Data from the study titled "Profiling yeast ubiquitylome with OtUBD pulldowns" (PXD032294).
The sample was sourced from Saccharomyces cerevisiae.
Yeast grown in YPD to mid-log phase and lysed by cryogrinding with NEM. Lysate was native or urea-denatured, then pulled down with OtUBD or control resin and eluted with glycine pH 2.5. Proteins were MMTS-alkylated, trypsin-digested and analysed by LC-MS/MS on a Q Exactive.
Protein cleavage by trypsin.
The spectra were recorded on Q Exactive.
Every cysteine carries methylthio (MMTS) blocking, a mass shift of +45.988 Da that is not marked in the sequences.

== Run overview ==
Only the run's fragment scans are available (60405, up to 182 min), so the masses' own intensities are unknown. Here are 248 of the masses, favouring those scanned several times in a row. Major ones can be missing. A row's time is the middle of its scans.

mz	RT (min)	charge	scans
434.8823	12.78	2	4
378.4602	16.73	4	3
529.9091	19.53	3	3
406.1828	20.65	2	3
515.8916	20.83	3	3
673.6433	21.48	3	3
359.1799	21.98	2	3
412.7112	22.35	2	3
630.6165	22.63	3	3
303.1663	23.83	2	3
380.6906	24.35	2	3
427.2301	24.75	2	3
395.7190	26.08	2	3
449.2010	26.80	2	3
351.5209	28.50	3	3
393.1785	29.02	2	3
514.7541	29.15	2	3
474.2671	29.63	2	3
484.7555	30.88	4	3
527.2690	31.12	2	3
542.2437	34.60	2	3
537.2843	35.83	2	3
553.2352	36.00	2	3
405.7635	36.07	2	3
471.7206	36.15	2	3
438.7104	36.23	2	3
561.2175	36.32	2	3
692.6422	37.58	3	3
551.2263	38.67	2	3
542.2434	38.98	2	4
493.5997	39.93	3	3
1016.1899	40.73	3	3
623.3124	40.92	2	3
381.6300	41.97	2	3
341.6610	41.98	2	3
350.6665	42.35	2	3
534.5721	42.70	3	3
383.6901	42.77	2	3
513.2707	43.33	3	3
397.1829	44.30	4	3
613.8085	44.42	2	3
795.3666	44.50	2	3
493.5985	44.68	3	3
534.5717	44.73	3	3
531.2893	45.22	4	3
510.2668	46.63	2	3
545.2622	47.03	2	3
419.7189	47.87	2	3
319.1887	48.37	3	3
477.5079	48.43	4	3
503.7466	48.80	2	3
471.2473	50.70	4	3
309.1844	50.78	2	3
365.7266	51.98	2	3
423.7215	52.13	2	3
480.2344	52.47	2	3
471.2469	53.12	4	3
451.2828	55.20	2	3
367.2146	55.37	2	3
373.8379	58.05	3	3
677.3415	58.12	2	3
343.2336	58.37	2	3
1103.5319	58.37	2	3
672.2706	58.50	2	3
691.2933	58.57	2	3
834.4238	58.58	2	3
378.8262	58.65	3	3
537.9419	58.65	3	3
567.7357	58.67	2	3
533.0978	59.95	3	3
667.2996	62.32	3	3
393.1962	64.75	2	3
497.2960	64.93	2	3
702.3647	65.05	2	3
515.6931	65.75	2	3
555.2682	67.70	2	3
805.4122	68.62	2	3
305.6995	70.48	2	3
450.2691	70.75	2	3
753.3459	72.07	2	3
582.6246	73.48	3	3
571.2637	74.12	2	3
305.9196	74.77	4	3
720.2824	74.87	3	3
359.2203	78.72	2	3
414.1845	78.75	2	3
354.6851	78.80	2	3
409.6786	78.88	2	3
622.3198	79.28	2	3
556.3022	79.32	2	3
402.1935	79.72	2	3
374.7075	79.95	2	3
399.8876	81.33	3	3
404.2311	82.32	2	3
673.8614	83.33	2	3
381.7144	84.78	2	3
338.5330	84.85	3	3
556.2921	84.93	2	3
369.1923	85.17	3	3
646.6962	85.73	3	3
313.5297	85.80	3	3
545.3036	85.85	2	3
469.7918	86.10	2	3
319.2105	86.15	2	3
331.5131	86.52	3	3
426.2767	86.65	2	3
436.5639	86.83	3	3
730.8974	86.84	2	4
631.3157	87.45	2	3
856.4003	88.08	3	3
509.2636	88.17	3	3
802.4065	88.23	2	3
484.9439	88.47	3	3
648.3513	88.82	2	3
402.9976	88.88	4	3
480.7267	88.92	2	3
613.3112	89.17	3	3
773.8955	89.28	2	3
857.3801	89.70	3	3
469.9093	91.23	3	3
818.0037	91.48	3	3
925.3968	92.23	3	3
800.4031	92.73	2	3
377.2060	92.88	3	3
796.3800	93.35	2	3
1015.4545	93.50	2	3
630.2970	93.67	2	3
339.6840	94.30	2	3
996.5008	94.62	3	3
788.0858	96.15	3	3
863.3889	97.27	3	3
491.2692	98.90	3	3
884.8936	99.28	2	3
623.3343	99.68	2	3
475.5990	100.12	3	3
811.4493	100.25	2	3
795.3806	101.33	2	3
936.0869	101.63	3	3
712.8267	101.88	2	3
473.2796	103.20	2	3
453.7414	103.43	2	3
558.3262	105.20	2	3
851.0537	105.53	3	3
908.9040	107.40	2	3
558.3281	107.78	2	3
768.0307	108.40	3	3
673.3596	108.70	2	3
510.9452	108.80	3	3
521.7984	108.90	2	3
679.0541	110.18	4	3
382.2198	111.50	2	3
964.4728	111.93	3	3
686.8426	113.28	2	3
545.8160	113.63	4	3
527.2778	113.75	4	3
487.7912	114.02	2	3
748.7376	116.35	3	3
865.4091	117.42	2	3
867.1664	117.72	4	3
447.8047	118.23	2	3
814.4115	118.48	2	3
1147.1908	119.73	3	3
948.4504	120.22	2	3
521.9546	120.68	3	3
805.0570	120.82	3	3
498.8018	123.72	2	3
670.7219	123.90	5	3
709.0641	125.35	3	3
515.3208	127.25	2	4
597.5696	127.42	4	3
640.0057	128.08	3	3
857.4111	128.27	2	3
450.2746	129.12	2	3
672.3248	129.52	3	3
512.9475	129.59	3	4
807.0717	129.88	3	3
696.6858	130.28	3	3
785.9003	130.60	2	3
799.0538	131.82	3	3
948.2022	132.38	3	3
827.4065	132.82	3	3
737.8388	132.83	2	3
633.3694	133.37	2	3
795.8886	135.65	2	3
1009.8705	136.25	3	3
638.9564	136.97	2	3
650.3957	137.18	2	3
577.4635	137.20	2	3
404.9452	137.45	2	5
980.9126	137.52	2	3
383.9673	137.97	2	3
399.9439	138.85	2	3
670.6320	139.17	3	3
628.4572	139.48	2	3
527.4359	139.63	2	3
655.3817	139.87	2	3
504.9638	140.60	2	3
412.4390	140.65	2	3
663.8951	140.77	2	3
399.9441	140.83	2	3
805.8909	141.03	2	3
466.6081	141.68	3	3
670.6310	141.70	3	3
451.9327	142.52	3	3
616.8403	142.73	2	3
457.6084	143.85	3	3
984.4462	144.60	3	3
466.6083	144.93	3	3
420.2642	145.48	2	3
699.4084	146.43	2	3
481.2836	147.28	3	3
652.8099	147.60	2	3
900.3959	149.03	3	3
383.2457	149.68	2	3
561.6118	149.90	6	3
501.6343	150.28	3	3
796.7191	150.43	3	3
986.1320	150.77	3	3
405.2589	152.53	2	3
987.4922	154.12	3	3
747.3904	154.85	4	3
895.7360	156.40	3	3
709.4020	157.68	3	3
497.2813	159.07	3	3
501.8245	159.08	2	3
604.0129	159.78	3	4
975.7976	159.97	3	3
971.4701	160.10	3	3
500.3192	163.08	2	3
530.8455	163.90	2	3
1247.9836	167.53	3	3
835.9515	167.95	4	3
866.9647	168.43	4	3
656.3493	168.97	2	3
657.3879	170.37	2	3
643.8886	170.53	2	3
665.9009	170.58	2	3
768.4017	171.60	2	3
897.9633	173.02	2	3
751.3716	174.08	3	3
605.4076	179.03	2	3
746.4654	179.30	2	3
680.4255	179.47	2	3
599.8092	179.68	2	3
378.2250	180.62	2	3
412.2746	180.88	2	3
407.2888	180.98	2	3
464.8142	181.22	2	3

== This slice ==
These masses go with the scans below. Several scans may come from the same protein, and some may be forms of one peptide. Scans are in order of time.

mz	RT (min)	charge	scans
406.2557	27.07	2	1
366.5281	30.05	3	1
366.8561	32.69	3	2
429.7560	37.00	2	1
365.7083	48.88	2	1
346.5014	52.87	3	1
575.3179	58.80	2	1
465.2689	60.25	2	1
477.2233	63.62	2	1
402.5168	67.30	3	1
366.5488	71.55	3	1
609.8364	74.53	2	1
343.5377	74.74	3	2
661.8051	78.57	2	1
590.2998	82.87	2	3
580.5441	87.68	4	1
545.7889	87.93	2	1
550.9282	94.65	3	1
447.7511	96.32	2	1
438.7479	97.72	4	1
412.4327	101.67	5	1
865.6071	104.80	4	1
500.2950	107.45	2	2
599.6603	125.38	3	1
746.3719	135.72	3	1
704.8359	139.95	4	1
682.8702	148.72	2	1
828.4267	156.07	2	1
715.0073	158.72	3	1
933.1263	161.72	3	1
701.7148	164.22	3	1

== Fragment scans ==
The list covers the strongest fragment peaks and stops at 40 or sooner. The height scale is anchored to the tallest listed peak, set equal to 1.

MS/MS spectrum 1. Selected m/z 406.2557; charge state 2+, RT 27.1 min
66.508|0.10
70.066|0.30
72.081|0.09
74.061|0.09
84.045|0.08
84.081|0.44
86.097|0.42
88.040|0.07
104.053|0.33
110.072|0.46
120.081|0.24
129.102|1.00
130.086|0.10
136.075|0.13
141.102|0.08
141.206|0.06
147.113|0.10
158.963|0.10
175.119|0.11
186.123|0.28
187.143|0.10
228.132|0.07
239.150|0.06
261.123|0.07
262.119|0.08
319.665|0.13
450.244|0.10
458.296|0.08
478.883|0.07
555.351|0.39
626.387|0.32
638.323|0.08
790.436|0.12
Peaks accounted for:
mz,ion
70.066,P immonium
74.061,T immonium
84.081,K-NH3 immonium
86.097,L/I immonium
129.102,y(1)-H2O
130.086,y(1)-NH3
147.113,y(1)
186.123,b(2)
239.150,b(3)-H2O
458.296,y(4)
555.351,y(5)
626.387,y(6)
Proposed peptide: GKAPPLTK 99%
Source protein: Phospholipid-transporting ATPase accessory subunit CDC50 (CDC50, P25656)

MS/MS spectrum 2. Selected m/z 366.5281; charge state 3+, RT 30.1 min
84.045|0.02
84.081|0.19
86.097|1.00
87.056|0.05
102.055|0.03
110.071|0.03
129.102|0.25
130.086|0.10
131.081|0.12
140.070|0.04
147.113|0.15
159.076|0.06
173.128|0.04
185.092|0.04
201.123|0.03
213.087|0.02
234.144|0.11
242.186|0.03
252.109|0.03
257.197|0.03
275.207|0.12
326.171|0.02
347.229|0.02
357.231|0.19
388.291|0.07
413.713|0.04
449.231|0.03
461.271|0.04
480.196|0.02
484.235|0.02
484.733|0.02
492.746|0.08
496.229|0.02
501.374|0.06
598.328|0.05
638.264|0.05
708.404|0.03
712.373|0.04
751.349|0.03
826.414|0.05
Peaks accounted for:
mz,ion
84.081,K-NH3 immonium
86.097,L/I immonium
87.056,N immonium
110.071,H immonium
129.102,y(1)-H2O
130.086,y(1)-NH3
131.081,internal SA-CO
147.113,y(1)
159.076,internal SA
173.128,a(2)
201.123,b(2)
234.144,y(2)
252.109,internal NH
347.229,y(3)
413.713,y(7)++
449.231,y(8)++
461.271,y(4)
480.196,internal NNHN
484.235,y(9)-NH3++
484.733,y(9)-NH3++ isotope
492.746,y(9)++
598.328,y(5)
712.373,y(6)
751.349,b(7)
826.414,y(7)
Proposed peptide: ISANNHNISK 99%
Source protein: Very-long-chain enoyl-CoA reductase (TSC13, Q99190)

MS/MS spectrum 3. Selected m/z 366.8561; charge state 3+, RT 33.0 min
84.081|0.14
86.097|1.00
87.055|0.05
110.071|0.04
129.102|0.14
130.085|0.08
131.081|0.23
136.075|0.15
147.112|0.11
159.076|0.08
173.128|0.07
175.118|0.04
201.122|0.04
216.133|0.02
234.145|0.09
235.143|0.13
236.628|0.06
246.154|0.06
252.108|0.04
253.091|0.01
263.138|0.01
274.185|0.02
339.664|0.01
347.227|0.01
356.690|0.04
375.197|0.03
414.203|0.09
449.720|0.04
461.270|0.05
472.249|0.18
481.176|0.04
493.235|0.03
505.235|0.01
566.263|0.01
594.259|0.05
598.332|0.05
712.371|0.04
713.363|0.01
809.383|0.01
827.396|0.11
Relative to scan 2, this peptide measures about 0.98 Da heavier. Recurring here: scan 2's b(2), y(1), y(2), y(3), y(4), y(5) and y(6). Shifted by that mass, divided by the ion's charge: that scan's y(7) to 827.396, y(7)++ to 414.203, y(8)++ to 449.720, y(9)++ to 493.235.
Peaks accounted for:
mz,ion
84.081,K-NH3 immonium
86.097,L/I immonium
87.055,N immonium
110.071,H immonium
129.102,y(1)-H2O
130.085,y(1)-NH3
131.081,internal SA-CO
147.112,y(1)
159.076,internal SA
173.128,a(2)
201.122,b(2)
216.133,y(2)-H2O
234.145,y(2)
252.108,internal NH
347.227,y(3)
356.690,y(6)++
414.203,y(7)++
449.720,y(8)++
461.270,y(4)
481.176,internal N(deam)NHN
493.235,y(9)++
598.332,y(5)
712.371,y(6)
809.383,y(7)-H2O
827.396,y(7)
Proposed peptide: ISAN(deam)NHNISK 95%
Source protein: Very-long-chain enoyl-CoA reductase (TSC13, Q99190)

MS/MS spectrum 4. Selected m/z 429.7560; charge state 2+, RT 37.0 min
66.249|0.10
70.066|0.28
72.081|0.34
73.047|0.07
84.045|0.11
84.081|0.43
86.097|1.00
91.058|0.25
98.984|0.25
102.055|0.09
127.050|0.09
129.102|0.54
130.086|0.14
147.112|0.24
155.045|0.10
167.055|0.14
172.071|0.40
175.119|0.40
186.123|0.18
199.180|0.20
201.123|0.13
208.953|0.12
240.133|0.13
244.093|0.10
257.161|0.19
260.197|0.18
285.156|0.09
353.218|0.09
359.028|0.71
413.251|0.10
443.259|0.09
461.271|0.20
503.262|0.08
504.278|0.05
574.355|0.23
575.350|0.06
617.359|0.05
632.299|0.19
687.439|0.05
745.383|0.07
Peaks accounted for:
mz,ion
84.045,E-H2O immonium
84.081,K-NH3 immonium
86.097,L/I immonium
102.055,E immonium
129.102,y(1)-H2O
130.086,y(1)-NH3
147.112,y(1)
155.045,b(2)-NH3
172.071,b(2)
257.161,a(3)
285.156,b(3)
443.259,y(4)-H2O
461.271,y(4)
574.355,y(5)
687.439,y(6)
Proposed peptide: GNLLEGKK 99%
Source protein: 26S proteasome regulatory subunit RPN2 (RPN2, P32565)

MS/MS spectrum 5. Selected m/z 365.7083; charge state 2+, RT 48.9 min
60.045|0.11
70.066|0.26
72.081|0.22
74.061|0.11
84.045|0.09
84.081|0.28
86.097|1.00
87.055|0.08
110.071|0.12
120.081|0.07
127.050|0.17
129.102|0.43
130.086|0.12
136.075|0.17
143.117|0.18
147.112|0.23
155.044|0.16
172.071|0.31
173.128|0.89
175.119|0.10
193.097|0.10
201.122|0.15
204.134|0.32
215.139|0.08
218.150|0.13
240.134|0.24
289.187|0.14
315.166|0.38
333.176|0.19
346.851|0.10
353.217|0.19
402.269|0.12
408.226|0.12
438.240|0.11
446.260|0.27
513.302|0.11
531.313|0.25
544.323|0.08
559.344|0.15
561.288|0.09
Against scan 4, the neutral mass is about 128.10 Da lighter. Shared peaks include that scan's b(2) and y(1). Moved by the same mass: scan 4's y(4) to 333.176 (y(3) here), y(5) to 446.260 (y(4) here), y(6) to 559.344 (y(5) here).
Peaks accounted for:
mz,ion
84.045,E-H2O immonium
84.081,K-NH3 immonium
86.097,L/I immonium
87.055,N immonium
129.102,y(1)-H2O
130.086,y(1)-NH3
147.112,y(1)
155.044,b(2)-NH3
172.071,b(2)
204.134,y(2)
315.166,y(3)-H2O
333.176,y(3)
446.260,y(4)
559.344,y(5)
Proposed peptide: GNLLEGK 99%
Source protein: 26S proteasome regulatory subunit RPN2 (RPN2, P32565)

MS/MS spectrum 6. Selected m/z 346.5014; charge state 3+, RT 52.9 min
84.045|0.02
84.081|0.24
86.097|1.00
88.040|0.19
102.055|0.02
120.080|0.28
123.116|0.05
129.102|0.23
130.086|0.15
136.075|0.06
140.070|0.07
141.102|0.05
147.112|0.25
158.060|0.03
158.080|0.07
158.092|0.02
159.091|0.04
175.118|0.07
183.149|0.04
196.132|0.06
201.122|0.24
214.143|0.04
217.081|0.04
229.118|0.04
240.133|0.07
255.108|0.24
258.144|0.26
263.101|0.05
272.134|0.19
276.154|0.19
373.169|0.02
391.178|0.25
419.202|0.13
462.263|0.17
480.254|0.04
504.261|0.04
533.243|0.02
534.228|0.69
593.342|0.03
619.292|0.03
Peaks accounted for:
mz,ion
84.045,E-H2O immonium
84.081,K-NH3 immonium
86.097,L/I immonium
88.040,a(1)
102.055,E immonium
120.080,F immonium
129.102,y(1)-H2O
130.086,y(1)-NH3
147.112,y(1)
201.122,internal DI-CO
229.118,internal DI
255.108,b(2)-NH3
258.144,y(2)-H2O
263.101,internal FD
272.134,b(2)
276.154,y(2)
373.169,y(3)-H2O
391.178,y(3)
419.202,b(3)
504.261,y(4)
534.228,b(4)
619.292,y(5)
Proposed peptide: DRFDIDEK 99%
Source protein: 26S proteasome regulatory subunit RPN2 (RPN2, P32565)

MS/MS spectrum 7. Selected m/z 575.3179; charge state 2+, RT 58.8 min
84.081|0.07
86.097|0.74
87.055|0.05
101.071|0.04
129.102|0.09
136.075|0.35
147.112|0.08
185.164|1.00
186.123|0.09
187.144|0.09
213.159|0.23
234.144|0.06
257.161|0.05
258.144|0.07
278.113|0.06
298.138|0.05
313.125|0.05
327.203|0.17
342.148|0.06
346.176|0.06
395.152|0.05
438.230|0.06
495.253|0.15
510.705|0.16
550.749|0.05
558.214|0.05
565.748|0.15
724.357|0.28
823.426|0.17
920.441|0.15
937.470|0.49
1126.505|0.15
Peaks accounted for:
mz,ion
84.081,K-NH3 immonium
86.097,L/I immonium
87.055,N immonium
101.071,Q immonium
129.102,y(1)-H2O
136.075,Y immonium
147.112,y(1)
185.164,a(2)
213.159,b(2)
257.161,y(2)-H2O
258.144,y(2)-NH3
327.203,b(3)
438.230,y(3)
495.253,y(4)
724.357,y(6)
823.426,y(7)
920.441,y(8)-NH3
937.470,y(8)
Proposed peptide: VINVTQGYQK 99%
Source protein: Homothallic switching endonuclease (HO, P09932)

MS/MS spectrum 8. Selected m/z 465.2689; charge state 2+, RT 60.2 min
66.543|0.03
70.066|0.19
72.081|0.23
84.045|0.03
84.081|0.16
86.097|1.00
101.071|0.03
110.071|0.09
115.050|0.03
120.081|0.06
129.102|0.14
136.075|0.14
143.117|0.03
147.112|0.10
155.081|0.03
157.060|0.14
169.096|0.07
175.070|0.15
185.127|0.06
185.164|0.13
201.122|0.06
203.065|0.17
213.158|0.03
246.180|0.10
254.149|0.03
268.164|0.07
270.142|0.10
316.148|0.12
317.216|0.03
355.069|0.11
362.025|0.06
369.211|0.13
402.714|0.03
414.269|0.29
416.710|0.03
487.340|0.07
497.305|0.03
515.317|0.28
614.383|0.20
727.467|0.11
Peaks accounted for:
mz,ion
70.066,P immonium
72.081,V immonium
84.081,K-NH3 immonium
86.097,L/I immonium
129.102,y(1)-H2O
147.112,y(1)
169.096,internal PA
175.070,a(2)
185.164,internal LV-CO
201.122,internal VT
203.065,b(2)
213.158,internal LV
246.180,y(2)
268.164,internal PAV
270.142,internal TPA
316.148,b(3)
317.216,y(3)
369.211,internal VTPA
414.269,y(4)
497.305,y(5)-H2O
515.317,y(5)
614.383,y(6)
727.467,y(7)
Proposed peptide: SDLVTPAVK 99%
Source protein: Homothallic switching endonuclease (HO, P09932)

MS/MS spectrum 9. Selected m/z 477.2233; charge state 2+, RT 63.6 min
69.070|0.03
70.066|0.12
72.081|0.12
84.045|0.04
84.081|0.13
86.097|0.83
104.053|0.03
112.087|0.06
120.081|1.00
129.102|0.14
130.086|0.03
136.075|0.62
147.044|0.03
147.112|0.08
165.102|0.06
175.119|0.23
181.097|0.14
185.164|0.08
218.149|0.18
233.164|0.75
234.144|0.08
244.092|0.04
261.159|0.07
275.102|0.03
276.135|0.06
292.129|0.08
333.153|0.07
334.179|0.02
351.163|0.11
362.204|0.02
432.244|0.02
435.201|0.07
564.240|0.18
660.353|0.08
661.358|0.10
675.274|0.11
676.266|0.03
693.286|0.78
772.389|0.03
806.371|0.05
Peaks accounted for:
mz,ion
84.045,E-H2O immonium
86.097,L/I immonium
104.053,M immonium
112.087,R-NH3 immonium
120.081,F immonium
175.119,y(1)
233.164,a(2)
261.159,b(2)
362.204,a(3)
435.201,y(3)
564.240,y(4)
675.274,y(5)-H2O
693.286,y(5)
806.371,y(6)
Proposed peptide: FIEEMER 99%
Source protein: Homothallic switching endonuclease (HO, P09932)

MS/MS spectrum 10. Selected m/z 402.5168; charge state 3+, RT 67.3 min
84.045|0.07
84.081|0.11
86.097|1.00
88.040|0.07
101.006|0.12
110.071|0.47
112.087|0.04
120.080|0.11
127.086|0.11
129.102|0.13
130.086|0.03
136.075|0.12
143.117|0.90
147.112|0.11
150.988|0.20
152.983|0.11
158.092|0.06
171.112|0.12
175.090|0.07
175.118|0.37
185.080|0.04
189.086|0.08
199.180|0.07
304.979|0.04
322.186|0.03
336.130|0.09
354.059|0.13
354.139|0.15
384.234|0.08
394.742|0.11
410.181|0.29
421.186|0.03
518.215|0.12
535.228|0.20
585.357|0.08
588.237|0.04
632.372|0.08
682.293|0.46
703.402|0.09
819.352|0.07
Peaks accounted for:
mz,ion
84.045,E-H2O immonium
86.097,L/I immonium
88.040,D immonium
110.071,H immonium
112.087,R-NH3 immonium
120.080,F immonium
143.117,a(2)
158.092,y(1)-NH3
171.112,b(2)
175.118,y(1)
336.130,internal SEH-H2O
354.139,internal SEH
410.181,y(6)++
421.186,y(3)
518.215,y(8)++
535.228,y(4)
682.293,y(5)
819.352,y(6)
Proposed peptide: GLSEHFNMDR 99%
Source protein: Serine palmitoyltransferase 1 (LCB1, P25045)

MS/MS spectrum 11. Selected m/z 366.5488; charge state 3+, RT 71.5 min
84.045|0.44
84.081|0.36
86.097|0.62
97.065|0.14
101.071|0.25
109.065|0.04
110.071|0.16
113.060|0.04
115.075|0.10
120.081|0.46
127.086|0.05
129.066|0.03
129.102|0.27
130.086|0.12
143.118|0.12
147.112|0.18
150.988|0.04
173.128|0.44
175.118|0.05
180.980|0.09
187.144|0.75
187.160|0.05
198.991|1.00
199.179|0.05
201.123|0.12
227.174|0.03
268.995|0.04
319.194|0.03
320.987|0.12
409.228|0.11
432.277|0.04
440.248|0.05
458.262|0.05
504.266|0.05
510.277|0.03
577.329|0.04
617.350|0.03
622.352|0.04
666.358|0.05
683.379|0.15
Peaks accounted for:
mz,ion
84.081,K-NH3 immonium
86.097,L/I immonium
110.071,H immonium
129.102,y(1)-H2O
130.086,y(1)-NH3
147.112,y(1)
187.144,a(2)
201.123,y(2)-NH3
319.194,y(3)
432.277,y(4)
666.358,b(6)
683.379,y(6)
Proposed peptide: TLSLNHLTAK 90%
Source protein: N-glycosylation protein EOS1 (EOS1, P53938)

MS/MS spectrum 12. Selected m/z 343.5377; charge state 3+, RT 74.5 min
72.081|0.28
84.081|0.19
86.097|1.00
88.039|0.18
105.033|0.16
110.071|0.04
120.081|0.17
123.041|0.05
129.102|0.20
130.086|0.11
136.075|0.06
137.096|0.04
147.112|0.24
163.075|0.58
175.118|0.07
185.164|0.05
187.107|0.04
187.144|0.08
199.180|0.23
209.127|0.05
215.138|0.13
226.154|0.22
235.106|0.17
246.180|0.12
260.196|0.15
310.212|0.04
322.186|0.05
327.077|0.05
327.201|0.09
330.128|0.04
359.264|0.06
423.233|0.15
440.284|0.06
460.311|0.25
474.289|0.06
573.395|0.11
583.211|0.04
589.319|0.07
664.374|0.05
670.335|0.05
Peaks accounted for:
mz,ion
72.081,V immonium
84.081,K-NH3 immonium
86.097,L/I immonium
88.039,D immonium
129.102,y(1)-H2O
130.086,y(1)-NH3
147.112,y(1)
187.144,internal TL-CO
209.127,b(2)-NH3
215.138,internal TL
226.154,b(2)
260.196,y(2)
327.201,b(3)
330.128,internal DDV
359.264,y(3)
440.284,b(4)
474.289,y(4)
589.319,y(5)
670.335,b(6)
Proposed peptide: KPTLDDVLK 99%
Source protein: Very-long-chain enoyl-CoA reductase (TSC13, Q99190)

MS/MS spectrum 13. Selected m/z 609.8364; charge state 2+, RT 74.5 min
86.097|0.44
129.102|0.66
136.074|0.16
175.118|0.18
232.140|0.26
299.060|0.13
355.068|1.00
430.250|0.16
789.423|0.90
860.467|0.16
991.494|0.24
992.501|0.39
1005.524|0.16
Peaks accounted for:
mz,ion
86.097,L/I immonium
136.074,Y immonium
175.118,y(1)
430.250,b(4)
789.423,y(7)
860.467,y(8)
991.494,y(9)
Proposed peptide: KVMAPYLPGSR 90%
Source protein: 26S proteasome regulatory subunit RPN2 (RPN2, P32565)

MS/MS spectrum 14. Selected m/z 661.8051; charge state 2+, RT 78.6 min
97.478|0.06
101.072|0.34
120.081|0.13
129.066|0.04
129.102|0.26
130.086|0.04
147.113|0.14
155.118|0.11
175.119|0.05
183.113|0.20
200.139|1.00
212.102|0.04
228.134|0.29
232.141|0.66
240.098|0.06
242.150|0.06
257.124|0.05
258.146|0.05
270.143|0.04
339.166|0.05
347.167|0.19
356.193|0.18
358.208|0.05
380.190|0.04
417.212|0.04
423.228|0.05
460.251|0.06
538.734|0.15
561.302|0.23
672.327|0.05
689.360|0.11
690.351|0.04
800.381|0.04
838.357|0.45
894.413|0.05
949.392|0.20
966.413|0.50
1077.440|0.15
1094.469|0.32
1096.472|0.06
Peaks accounted for:
mz,ion
101.072,Q immonium
175.119,y(1)
200.139,a(2)
228.134,b(2)
232.141,y(2)
242.150,internal LQ
257.124,internal QQ
339.166,b(3)-NH3
347.167,y(3)
356.193,b(3)
460.251,y(4)
538.734,y(9)-H2O++
561.302,y(5)
672.327,y(6)-NH3
689.360,y(6)
838.357,y(7)
949.392,y(8)-NH3
966.413,y(8)
1077.440,y(9)-NH3
1094.469,y(9)
Proposed peptide: NLQQCQTLDGR as its M+1 isotope 99%
Source protein: Homothallic switching endonuclease (HO, P09932)

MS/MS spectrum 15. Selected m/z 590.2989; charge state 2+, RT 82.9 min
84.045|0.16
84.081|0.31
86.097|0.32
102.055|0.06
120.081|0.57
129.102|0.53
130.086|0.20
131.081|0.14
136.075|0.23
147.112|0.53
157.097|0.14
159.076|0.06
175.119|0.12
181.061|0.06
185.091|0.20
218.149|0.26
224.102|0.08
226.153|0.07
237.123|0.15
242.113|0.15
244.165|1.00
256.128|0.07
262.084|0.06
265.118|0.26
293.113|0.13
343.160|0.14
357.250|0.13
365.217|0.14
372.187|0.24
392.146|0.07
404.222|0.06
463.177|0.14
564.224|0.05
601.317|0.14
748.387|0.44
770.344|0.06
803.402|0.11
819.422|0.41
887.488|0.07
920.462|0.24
Peaks accounted for:
mz,ion
84.045,E-H2O immonium
84.081,K-NH3 immonium
86.097,L/I immonium
102.055,E immonium
120.081,F immonium
129.102,y(1)-H2O
130.086,y(1)-NH3
131.081,a(2)
147.112,y(1)
159.076,b(2)
226.153,y(2)-H2O
242.113,b(3)-H2O
244.165,y(2)
343.160,b(4)-H2O
357.250,y(3)
392.146,internal FED
463.177,internal AFED
601.317,y(5)
748.387,y(6)
819.422,y(7)
920.462,y(8)
Proposed peptide: ASTTAFEDIPK 99%
Source protein: Phospholipid-transporting ATPase accessory subunit CDC50 (CDC50, P25656)

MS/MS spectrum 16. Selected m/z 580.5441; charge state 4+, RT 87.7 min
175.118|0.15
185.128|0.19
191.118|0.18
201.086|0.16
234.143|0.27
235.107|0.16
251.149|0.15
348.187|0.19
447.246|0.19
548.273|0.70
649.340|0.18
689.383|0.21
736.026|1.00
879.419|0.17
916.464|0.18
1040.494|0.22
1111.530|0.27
Peaks accounted for:
mz,ion
185.128,b(2)
201.086,internal AE
234.143,y(2)
348.187,y(3)
447.246,y(7)++
548.273,y(9)++
736.026,y(19)+++
Proposed peptide: IAEENRPLSVDSDREFLNSK 90%
Source protein: Anion/proton exchange transporter GEF1 (GEF1, P37020)

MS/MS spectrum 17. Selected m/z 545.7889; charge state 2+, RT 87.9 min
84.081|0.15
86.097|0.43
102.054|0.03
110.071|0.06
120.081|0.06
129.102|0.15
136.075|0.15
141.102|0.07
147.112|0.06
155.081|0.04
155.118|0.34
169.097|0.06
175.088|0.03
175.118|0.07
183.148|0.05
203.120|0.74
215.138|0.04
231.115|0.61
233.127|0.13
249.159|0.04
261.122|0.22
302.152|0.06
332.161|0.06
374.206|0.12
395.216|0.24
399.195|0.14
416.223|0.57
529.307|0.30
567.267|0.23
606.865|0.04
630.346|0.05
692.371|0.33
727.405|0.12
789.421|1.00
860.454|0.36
Compared with scan 13, the neutral mass is about 128.10 Da lighter. Recurring here: scan 13's y(1), y(7) and y(8). Shifted by that mass: that scan's b(4) to 302.152 (b(3) here).
Peaks accounted for:
mz,ion
86.097,L/I immonium
136.075,Y immonium
141.102,internal AP-CO
155.081,internal PG
169.097,internal AP
175.118,y(1)
203.120,a(2)
231.115,b(2)
233.127,internal PY-CO
261.122,internal PY
302.152,b(3)
332.161,internal APY
374.206,internal PYL
395.216,y(7)++
399.195,y(4)-NH3
416.223,y(4)
529.307,y(5)
692.371,y(6)
789.421,y(7)
860.454,y(8)
Proposed peptide: VMAPYLPGSR 99%
Source protein: 26S proteasome regulatory subunit RPN2 (RPN2, P32565)

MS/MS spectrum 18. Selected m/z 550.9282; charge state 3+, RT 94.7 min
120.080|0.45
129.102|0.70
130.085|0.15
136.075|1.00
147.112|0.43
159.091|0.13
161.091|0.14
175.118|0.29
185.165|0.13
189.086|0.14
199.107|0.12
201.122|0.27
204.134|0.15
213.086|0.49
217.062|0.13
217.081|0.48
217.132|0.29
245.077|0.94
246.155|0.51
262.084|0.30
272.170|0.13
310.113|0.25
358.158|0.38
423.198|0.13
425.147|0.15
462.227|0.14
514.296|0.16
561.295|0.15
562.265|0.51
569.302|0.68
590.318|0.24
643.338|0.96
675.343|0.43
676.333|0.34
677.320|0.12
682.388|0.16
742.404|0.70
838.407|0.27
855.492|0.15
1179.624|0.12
Peaks accounted for: none
Proposed peptide: unknown

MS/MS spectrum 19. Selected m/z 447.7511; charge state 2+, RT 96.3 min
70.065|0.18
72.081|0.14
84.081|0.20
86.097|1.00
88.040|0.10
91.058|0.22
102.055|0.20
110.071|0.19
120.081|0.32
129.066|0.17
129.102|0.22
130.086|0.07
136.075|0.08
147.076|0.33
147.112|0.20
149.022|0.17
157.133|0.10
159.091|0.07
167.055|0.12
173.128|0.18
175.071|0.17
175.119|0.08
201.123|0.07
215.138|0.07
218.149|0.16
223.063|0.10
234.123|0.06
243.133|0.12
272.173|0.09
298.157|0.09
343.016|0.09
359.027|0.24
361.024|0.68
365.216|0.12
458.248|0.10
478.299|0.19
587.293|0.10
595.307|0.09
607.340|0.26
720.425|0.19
Peaks accounted for:
mz,ion
84.081,K-NH3 immonium
86.097,L/I immonium
102.055,E immonium
120.081,F immonium
129.102,y(1)-H2O
130.086,y(1)-NH3
147.076,a(2)
147.112,y(1)
175.071,b(2)
201.123,y(2)-NH3
215.138,internal LE-CO
218.149,y(2)
243.133,internal LE
365.216,y(3)
478.299,y(4)
607.340,y(5)
720.425,y(6)
Proposed peptide: SSLELFAK 99%
Source protein: Kynureninase (BNA5, Q05979)

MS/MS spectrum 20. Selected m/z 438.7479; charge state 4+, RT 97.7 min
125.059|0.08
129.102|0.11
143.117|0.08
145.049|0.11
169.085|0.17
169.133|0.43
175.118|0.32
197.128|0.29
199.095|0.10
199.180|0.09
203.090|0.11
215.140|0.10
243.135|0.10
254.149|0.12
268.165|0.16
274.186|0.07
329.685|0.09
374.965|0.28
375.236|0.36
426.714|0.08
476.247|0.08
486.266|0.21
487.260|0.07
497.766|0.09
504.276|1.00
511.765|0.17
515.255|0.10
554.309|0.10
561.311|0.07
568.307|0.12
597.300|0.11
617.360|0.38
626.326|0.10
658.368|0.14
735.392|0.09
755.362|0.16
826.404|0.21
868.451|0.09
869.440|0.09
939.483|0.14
Peaks accounted for:
mz,ion
169.133,internal PV-CO
175.118,y(1)
197.128,internal PV
215.140,internal IE-CO
243.135,internal IE
268.165,internal PVA
274.186,y(2)
375.236,y(3)
426.714,b(7)++
476.247,b(8)++
486.266,y(4)-H2O
504.276,y(4)
511.765,b(9)++
568.307,b(10)++
617.360,y(5)
626.326,b(5)
755.362,b(6)
Proposed peptide: DREPKEPVALIETVR 99%
Source protein: 26S proteasome regulatory subunit RPN2 (RPN2, P32565)

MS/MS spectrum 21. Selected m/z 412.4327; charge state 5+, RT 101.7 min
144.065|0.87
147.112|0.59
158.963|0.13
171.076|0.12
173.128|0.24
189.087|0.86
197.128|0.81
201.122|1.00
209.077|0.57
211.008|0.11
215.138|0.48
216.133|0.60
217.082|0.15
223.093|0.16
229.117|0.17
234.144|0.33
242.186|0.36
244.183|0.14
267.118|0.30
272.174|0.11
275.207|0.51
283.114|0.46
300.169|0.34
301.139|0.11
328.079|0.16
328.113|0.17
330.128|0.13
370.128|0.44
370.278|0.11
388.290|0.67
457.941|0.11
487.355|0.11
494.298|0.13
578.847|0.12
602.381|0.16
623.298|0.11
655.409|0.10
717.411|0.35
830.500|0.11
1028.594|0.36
Peaks accounted for:
mz,ion
147.112,y(1)
189.087,a(2)
217.082,b(2)
244.183,y(4)++
275.207,y(2)
328.113,b(3)-H2O
330.128,internal DDV
370.278,y(3)-H2O
388.290,y(3)
457.941,y(12)+++
487.355,y(4)
578.847,y(10)++
602.381,y(5)
717.411,y(6)
830.500,y(7)
1028.594,y(9)
Proposed peptide: DTEIDLSKKPTLDDVLKK 99%
Source protein: Very-long-chain enoyl-CoA reductase (TSC13, Q99190)

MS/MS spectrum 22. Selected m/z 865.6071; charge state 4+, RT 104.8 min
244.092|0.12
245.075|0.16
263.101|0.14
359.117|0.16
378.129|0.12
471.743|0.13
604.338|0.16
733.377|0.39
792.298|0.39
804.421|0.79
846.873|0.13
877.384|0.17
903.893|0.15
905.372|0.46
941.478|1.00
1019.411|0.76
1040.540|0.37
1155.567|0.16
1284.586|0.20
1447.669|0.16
Peaks accounted for:
mz,ion
244.092,internal EN
245.075,internal DE
263.101,internal FD
359.117,internal NED
378.129,internal FDD
604.338,y(5)
733.377,y(6)
792.298,b(7)
804.421,y(7)
877.384,a(8)
905.372,b(8)
941.478,y(8)
1019.411,b(9)
1040.540,y(9)
1155.567,y(10)
1284.586,y(11)
1447.669,y(12)
Proposed peptide: AM(ox)GDHTYLNFDDEENEDYEDVHAENTTLR 90%
Source protein: Phospholipid-transporting ATPase accessory subunit CDC50 (CDC50, P25656)

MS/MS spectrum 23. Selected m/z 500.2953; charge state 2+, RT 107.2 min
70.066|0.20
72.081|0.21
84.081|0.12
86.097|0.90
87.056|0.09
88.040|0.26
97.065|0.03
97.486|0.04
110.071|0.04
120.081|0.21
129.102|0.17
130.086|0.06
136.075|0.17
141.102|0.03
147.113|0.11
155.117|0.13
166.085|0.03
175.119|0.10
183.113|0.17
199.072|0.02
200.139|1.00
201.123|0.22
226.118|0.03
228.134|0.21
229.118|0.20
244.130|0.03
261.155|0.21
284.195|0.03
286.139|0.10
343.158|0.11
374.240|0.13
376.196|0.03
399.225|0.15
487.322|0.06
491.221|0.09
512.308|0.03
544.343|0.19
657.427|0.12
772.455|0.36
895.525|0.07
Peaks accounted for:
mz,ion
84.081,K-NH3 immonium
86.097,L/I immonium
87.056,a(1)
88.040,D immonium
129.102,y(1)-H2O
130.086,y(1)-NH3
147.113,y(1)
200.139,a(2)
201.123,internal ID-CO
228.134,b(2)
229.118,internal ID
244.130,y(2)-NH3
261.155,y(2)
284.195,internal IGL
286.139,internal DIG
343.158,b(3)
374.240,y(3)
399.225,internal IDIG
487.322,y(4)
544.343,y(5)
657.427,y(6)
772.455,y(7)
Proposed peptide: NIDIGLLNK 99%
Source protein: 26S proteasome regulatory subunit RPN2 (RPN2, P32565)

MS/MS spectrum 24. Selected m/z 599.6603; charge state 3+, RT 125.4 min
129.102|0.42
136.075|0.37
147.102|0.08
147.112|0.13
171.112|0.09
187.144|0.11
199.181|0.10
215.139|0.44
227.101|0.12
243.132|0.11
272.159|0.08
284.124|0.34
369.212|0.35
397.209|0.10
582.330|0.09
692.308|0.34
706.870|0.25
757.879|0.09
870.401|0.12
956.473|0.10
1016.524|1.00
Peaks accounted for:
mz,ion
129.102,y(1)-H2O
147.112,y(1)
171.112,b(2)
272.159,internal GIT
284.124,internal PEG
369.212,internal GITP
397.209,internal PEGL
692.308,y(6)
706.870,y(13)++
1016.524,y(9)
Proposed peptide: LGITPEGLPVKGPECIK 90%
Source protein: Homothallic switching endonuclease (HO, P09932)

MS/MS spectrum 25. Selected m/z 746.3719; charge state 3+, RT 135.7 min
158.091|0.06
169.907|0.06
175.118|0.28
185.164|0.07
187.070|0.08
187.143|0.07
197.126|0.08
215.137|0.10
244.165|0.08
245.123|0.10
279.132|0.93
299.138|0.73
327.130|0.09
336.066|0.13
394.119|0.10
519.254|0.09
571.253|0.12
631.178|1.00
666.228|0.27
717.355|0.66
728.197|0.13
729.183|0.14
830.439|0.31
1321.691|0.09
Peaks accounted for:
mz,ion
299.138,a(2)
327.130,b(2)
519.254,y(4)
571.253,internal PTWAD
717.355,y(6)
830.439,y(7)
1321.691,y(12)
Proposed peptide: YYNPQIHSSAFVLPTWADK 90%
Source protein: Spermine synthase SPE4 (SPE4, Q12455)

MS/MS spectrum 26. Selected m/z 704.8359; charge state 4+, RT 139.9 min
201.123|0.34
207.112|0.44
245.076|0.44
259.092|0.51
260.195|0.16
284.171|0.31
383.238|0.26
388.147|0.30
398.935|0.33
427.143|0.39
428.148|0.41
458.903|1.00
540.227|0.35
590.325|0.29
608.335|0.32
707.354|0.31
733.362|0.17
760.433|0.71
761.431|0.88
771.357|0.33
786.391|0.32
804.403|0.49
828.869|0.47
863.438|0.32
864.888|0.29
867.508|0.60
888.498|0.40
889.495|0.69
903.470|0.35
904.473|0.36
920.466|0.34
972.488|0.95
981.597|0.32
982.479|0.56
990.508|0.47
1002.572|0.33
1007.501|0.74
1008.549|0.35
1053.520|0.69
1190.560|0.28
Peaks accounted for:
mz,ion
207.112,a(2)
260.195,y(2)
590.325,y(5)-H2O
608.335,y(5)
733.362,b(6)
771.357,y(14)++
786.391,b(7)-H2O
804.403,b(7)
828.869,y(15)++
903.470,b(8)
904.473,b(8) isotope
972.488,b(9)-H2O
982.479,y(9)
990.508,b(9)
1053.520,y(10)
1190.560,y(11)
Proposed peptide: FSLFHTAVSVAN(deam)GFM(ox)HAGTTDNSFIK 90%
Source protein: 26S proteasome regulatory subunit RPN2 (RPN2, P32565)

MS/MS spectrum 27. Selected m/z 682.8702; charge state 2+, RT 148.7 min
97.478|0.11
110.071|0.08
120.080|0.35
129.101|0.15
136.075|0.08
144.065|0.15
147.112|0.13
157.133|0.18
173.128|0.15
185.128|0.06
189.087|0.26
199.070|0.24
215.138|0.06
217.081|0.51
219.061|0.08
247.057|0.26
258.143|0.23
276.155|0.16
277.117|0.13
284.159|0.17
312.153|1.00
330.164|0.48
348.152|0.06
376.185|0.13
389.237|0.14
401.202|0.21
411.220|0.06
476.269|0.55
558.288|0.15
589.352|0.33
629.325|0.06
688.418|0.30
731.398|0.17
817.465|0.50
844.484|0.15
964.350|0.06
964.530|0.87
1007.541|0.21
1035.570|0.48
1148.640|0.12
Peaks accounted for:
mz,ion
120.080,F immonium
129.101,y(1)-H2O
147.112,y(1)
157.133,internal LA-CO
185.128,internal LA
189.087,a(2)
199.070,b(2)-H2O
215.138,internal TL
217.081,b(2)
258.143,y(2)-H2O
276.155,y(2)
277.117,internal FE
312.153,b(3)-H2O
330.164,b(3)
348.152,internal AFE
376.185,internal FEV
389.237,y(3)
401.202,b(4)
476.269,y(4)
589.352,y(5)
688.418,y(6)
817.465,y(7)
964.530,y(8)
1035.570,y(9)
1148.640,y(10)
Proposed peptide: DTLAFEVLSIEK 99%
Source protein: N-terminal acetyltransferase A complex catalytic subunit ARD1 (ARD1, P07347)

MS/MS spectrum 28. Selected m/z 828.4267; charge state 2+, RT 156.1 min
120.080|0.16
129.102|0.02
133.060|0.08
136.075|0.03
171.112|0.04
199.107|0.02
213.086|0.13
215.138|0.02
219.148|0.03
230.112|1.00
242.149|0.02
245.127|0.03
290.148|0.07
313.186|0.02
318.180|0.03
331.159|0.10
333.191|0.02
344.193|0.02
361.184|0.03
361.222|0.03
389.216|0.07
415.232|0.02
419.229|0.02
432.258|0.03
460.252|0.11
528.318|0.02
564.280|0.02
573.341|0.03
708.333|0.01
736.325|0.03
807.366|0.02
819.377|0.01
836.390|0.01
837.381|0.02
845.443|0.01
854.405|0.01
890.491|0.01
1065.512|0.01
Peaks accounted for: none
Proposed peptide: no reliable match

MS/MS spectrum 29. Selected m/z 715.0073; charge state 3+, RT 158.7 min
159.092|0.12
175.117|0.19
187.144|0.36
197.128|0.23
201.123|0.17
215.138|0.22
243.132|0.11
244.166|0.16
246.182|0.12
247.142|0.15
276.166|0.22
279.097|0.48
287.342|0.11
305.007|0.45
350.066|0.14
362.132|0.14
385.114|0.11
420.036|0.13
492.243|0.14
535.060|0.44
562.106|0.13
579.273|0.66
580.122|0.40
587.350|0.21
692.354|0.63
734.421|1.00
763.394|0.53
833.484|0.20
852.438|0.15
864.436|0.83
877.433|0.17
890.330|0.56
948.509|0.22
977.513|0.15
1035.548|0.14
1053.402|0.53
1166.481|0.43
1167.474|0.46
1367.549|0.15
Peaks accounted for:
mz,ion
175.117,y(1)
187.144,internal IT-CO
197.128,internal IT-H2O
201.123,internal LS
215.138,internal IT
276.166,y(2)
492.243,y(4)
579.273,y(5)
692.354,y(6)
763.394,y(7)
864.436,y(8)
890.330,b(7)
977.513,y(9)
1053.402,b(8)
1166.481,b(9)
1167.474,b(9) isotope
Proposed peptide: M(ox)FDHDVEYLITALSSETR 99%
Source protein: Peroxisomal biogenesis factor 8 (PEX8, P53248)

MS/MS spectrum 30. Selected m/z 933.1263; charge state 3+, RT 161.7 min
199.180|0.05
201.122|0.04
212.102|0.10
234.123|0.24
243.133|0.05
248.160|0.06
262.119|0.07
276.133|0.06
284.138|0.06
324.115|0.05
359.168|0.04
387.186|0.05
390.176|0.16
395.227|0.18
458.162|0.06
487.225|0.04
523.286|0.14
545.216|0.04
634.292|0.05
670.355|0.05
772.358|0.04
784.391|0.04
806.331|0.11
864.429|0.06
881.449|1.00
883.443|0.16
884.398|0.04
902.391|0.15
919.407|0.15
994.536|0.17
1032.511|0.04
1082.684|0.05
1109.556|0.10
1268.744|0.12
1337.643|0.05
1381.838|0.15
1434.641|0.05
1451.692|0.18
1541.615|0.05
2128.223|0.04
Peaks accounted for: none
Proposed peptide: unassigned

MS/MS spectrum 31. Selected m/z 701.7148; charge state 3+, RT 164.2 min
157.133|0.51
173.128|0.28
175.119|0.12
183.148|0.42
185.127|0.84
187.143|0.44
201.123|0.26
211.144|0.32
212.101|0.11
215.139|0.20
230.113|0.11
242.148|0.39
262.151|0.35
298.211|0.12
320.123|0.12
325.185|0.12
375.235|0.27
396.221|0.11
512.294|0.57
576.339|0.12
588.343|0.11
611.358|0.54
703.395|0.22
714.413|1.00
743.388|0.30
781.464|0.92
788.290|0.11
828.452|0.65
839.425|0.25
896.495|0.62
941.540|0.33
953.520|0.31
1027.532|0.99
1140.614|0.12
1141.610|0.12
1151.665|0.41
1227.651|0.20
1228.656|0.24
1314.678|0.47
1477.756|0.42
Peaks accounted for:
mz,ion
157.133,a(2)
173.128,internal TV-CO
175.119,y(1)
185.127,b(2)
201.123,internal TV
212.101,internal QT-H2O
230.113,internal QT
242.148,internal IQ
262.151,y(2)
298.211,b(3)
375.235,y(3)
512.294,y(4)
611.358,y(5)
781.464,y(7)
839.425,y(15)++
896.495,y(8)
1027.532,y(9)
1140.614,y(10)
1141.610,y(10) isotope
1227.651,y(11)
1228.656,y(11) isotope
1314.678,y(12)
1477.756,y(13)
Proposed peptide: IAIQTVYSSIMDGIVHISR 99%
Source protein: Homothallic switching endonuclease (HO, P09932)

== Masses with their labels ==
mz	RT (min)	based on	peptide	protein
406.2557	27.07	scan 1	GKAPPLTK	CDC50
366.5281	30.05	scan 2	ISANNHNISK	TSC13
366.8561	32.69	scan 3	ISAN(deam)NHNISK	TSC13
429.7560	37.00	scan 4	GNLLEGKK	RPN2
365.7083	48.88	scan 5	GNLLEGK	RPN2
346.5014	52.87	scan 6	DRFDIDEK	RPN2
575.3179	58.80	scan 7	VINVTQGYQK	HO
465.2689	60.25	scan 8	SDLVTPAVK	HO
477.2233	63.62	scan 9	FIEEMER	HO
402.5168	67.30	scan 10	GLSEHFNMDR	LCB1
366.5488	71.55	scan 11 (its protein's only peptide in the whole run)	TLSLNHLTAK	EOS1 (rests on one peptide)
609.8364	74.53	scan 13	KVMAPYLPGSR	RPN2
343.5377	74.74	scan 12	KPTLDDVLK	TSC13
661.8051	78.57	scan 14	NLQQCQTLDGR as its M+1 isotope	HO
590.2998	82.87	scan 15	ASTTAFEDIPK	CDC50
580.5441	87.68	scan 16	IAEENRPLSVDSDREFLNSK	GEF1
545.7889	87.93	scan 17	VMAPYLPGSR	RPN2
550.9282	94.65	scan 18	unknown	-
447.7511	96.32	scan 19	SSLELFAK	BNA5
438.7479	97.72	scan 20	DREPKEPVALIETVR	RPN2
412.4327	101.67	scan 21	DTEIDLSKKPTLDDVLKK	TSC13
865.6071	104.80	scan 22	AM(ox)GDHTYLNFDDEENEDYEDVHAENTTLR	CDC50
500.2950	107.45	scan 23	NIDIGLLNK	RPN2
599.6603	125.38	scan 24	LGITPEGLPVKGPECIK	HO
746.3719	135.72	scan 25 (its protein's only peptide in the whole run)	YYNPQIHSSAFVLPTWADK	SPE4 (rests on one peptide)
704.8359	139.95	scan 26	FSLFHTAVSVAN(deam)GFM(ox)HAGTTDNSFIK	RPN2
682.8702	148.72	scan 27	DTLAFEVLSIEK	ARD1
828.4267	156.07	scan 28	unknown	-
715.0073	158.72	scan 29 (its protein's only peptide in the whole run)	M(ox)FDHDVEYLITALSSETR	PEX8 (rests on one peptide)
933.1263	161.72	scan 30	unknown	-
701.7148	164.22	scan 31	IAIQTVYSSIMDGIVHISR	HO

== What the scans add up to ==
- Scans 1, 15 and 22: 3 peptides of Phospholipid-transporting ATPase accessory subunit CDC50 (CDC50, P25656). These scans cover residues 8-15, 84-94 and 360-388 of its 391 residues.
- Scans 2, 3, 12 and 21: 3 peptides of Very-long-chain enoyl-CoA reductase (TSC13, Q99190). These scans cover residues 14-41 of its 310 residues.
- Scans 4, 5, 6, 13, 17, 20, 23 and 26: 8 peptides of 26S proteasome regulatory subunit RPN2 (RPN2, P32565). These scans cover residues 87-94, 308-316, 325-350, 377-394 and 907-921 of its 945 residues.
- Scans 7, 8, 9, 14, 24 and 31: 6 peptides of Homothallic switching endonuclease (HO, P09932). These scans cover residues 37-46, 113-123, 148-154, 202-210, 348-366 and 544-560 of its 586 residues.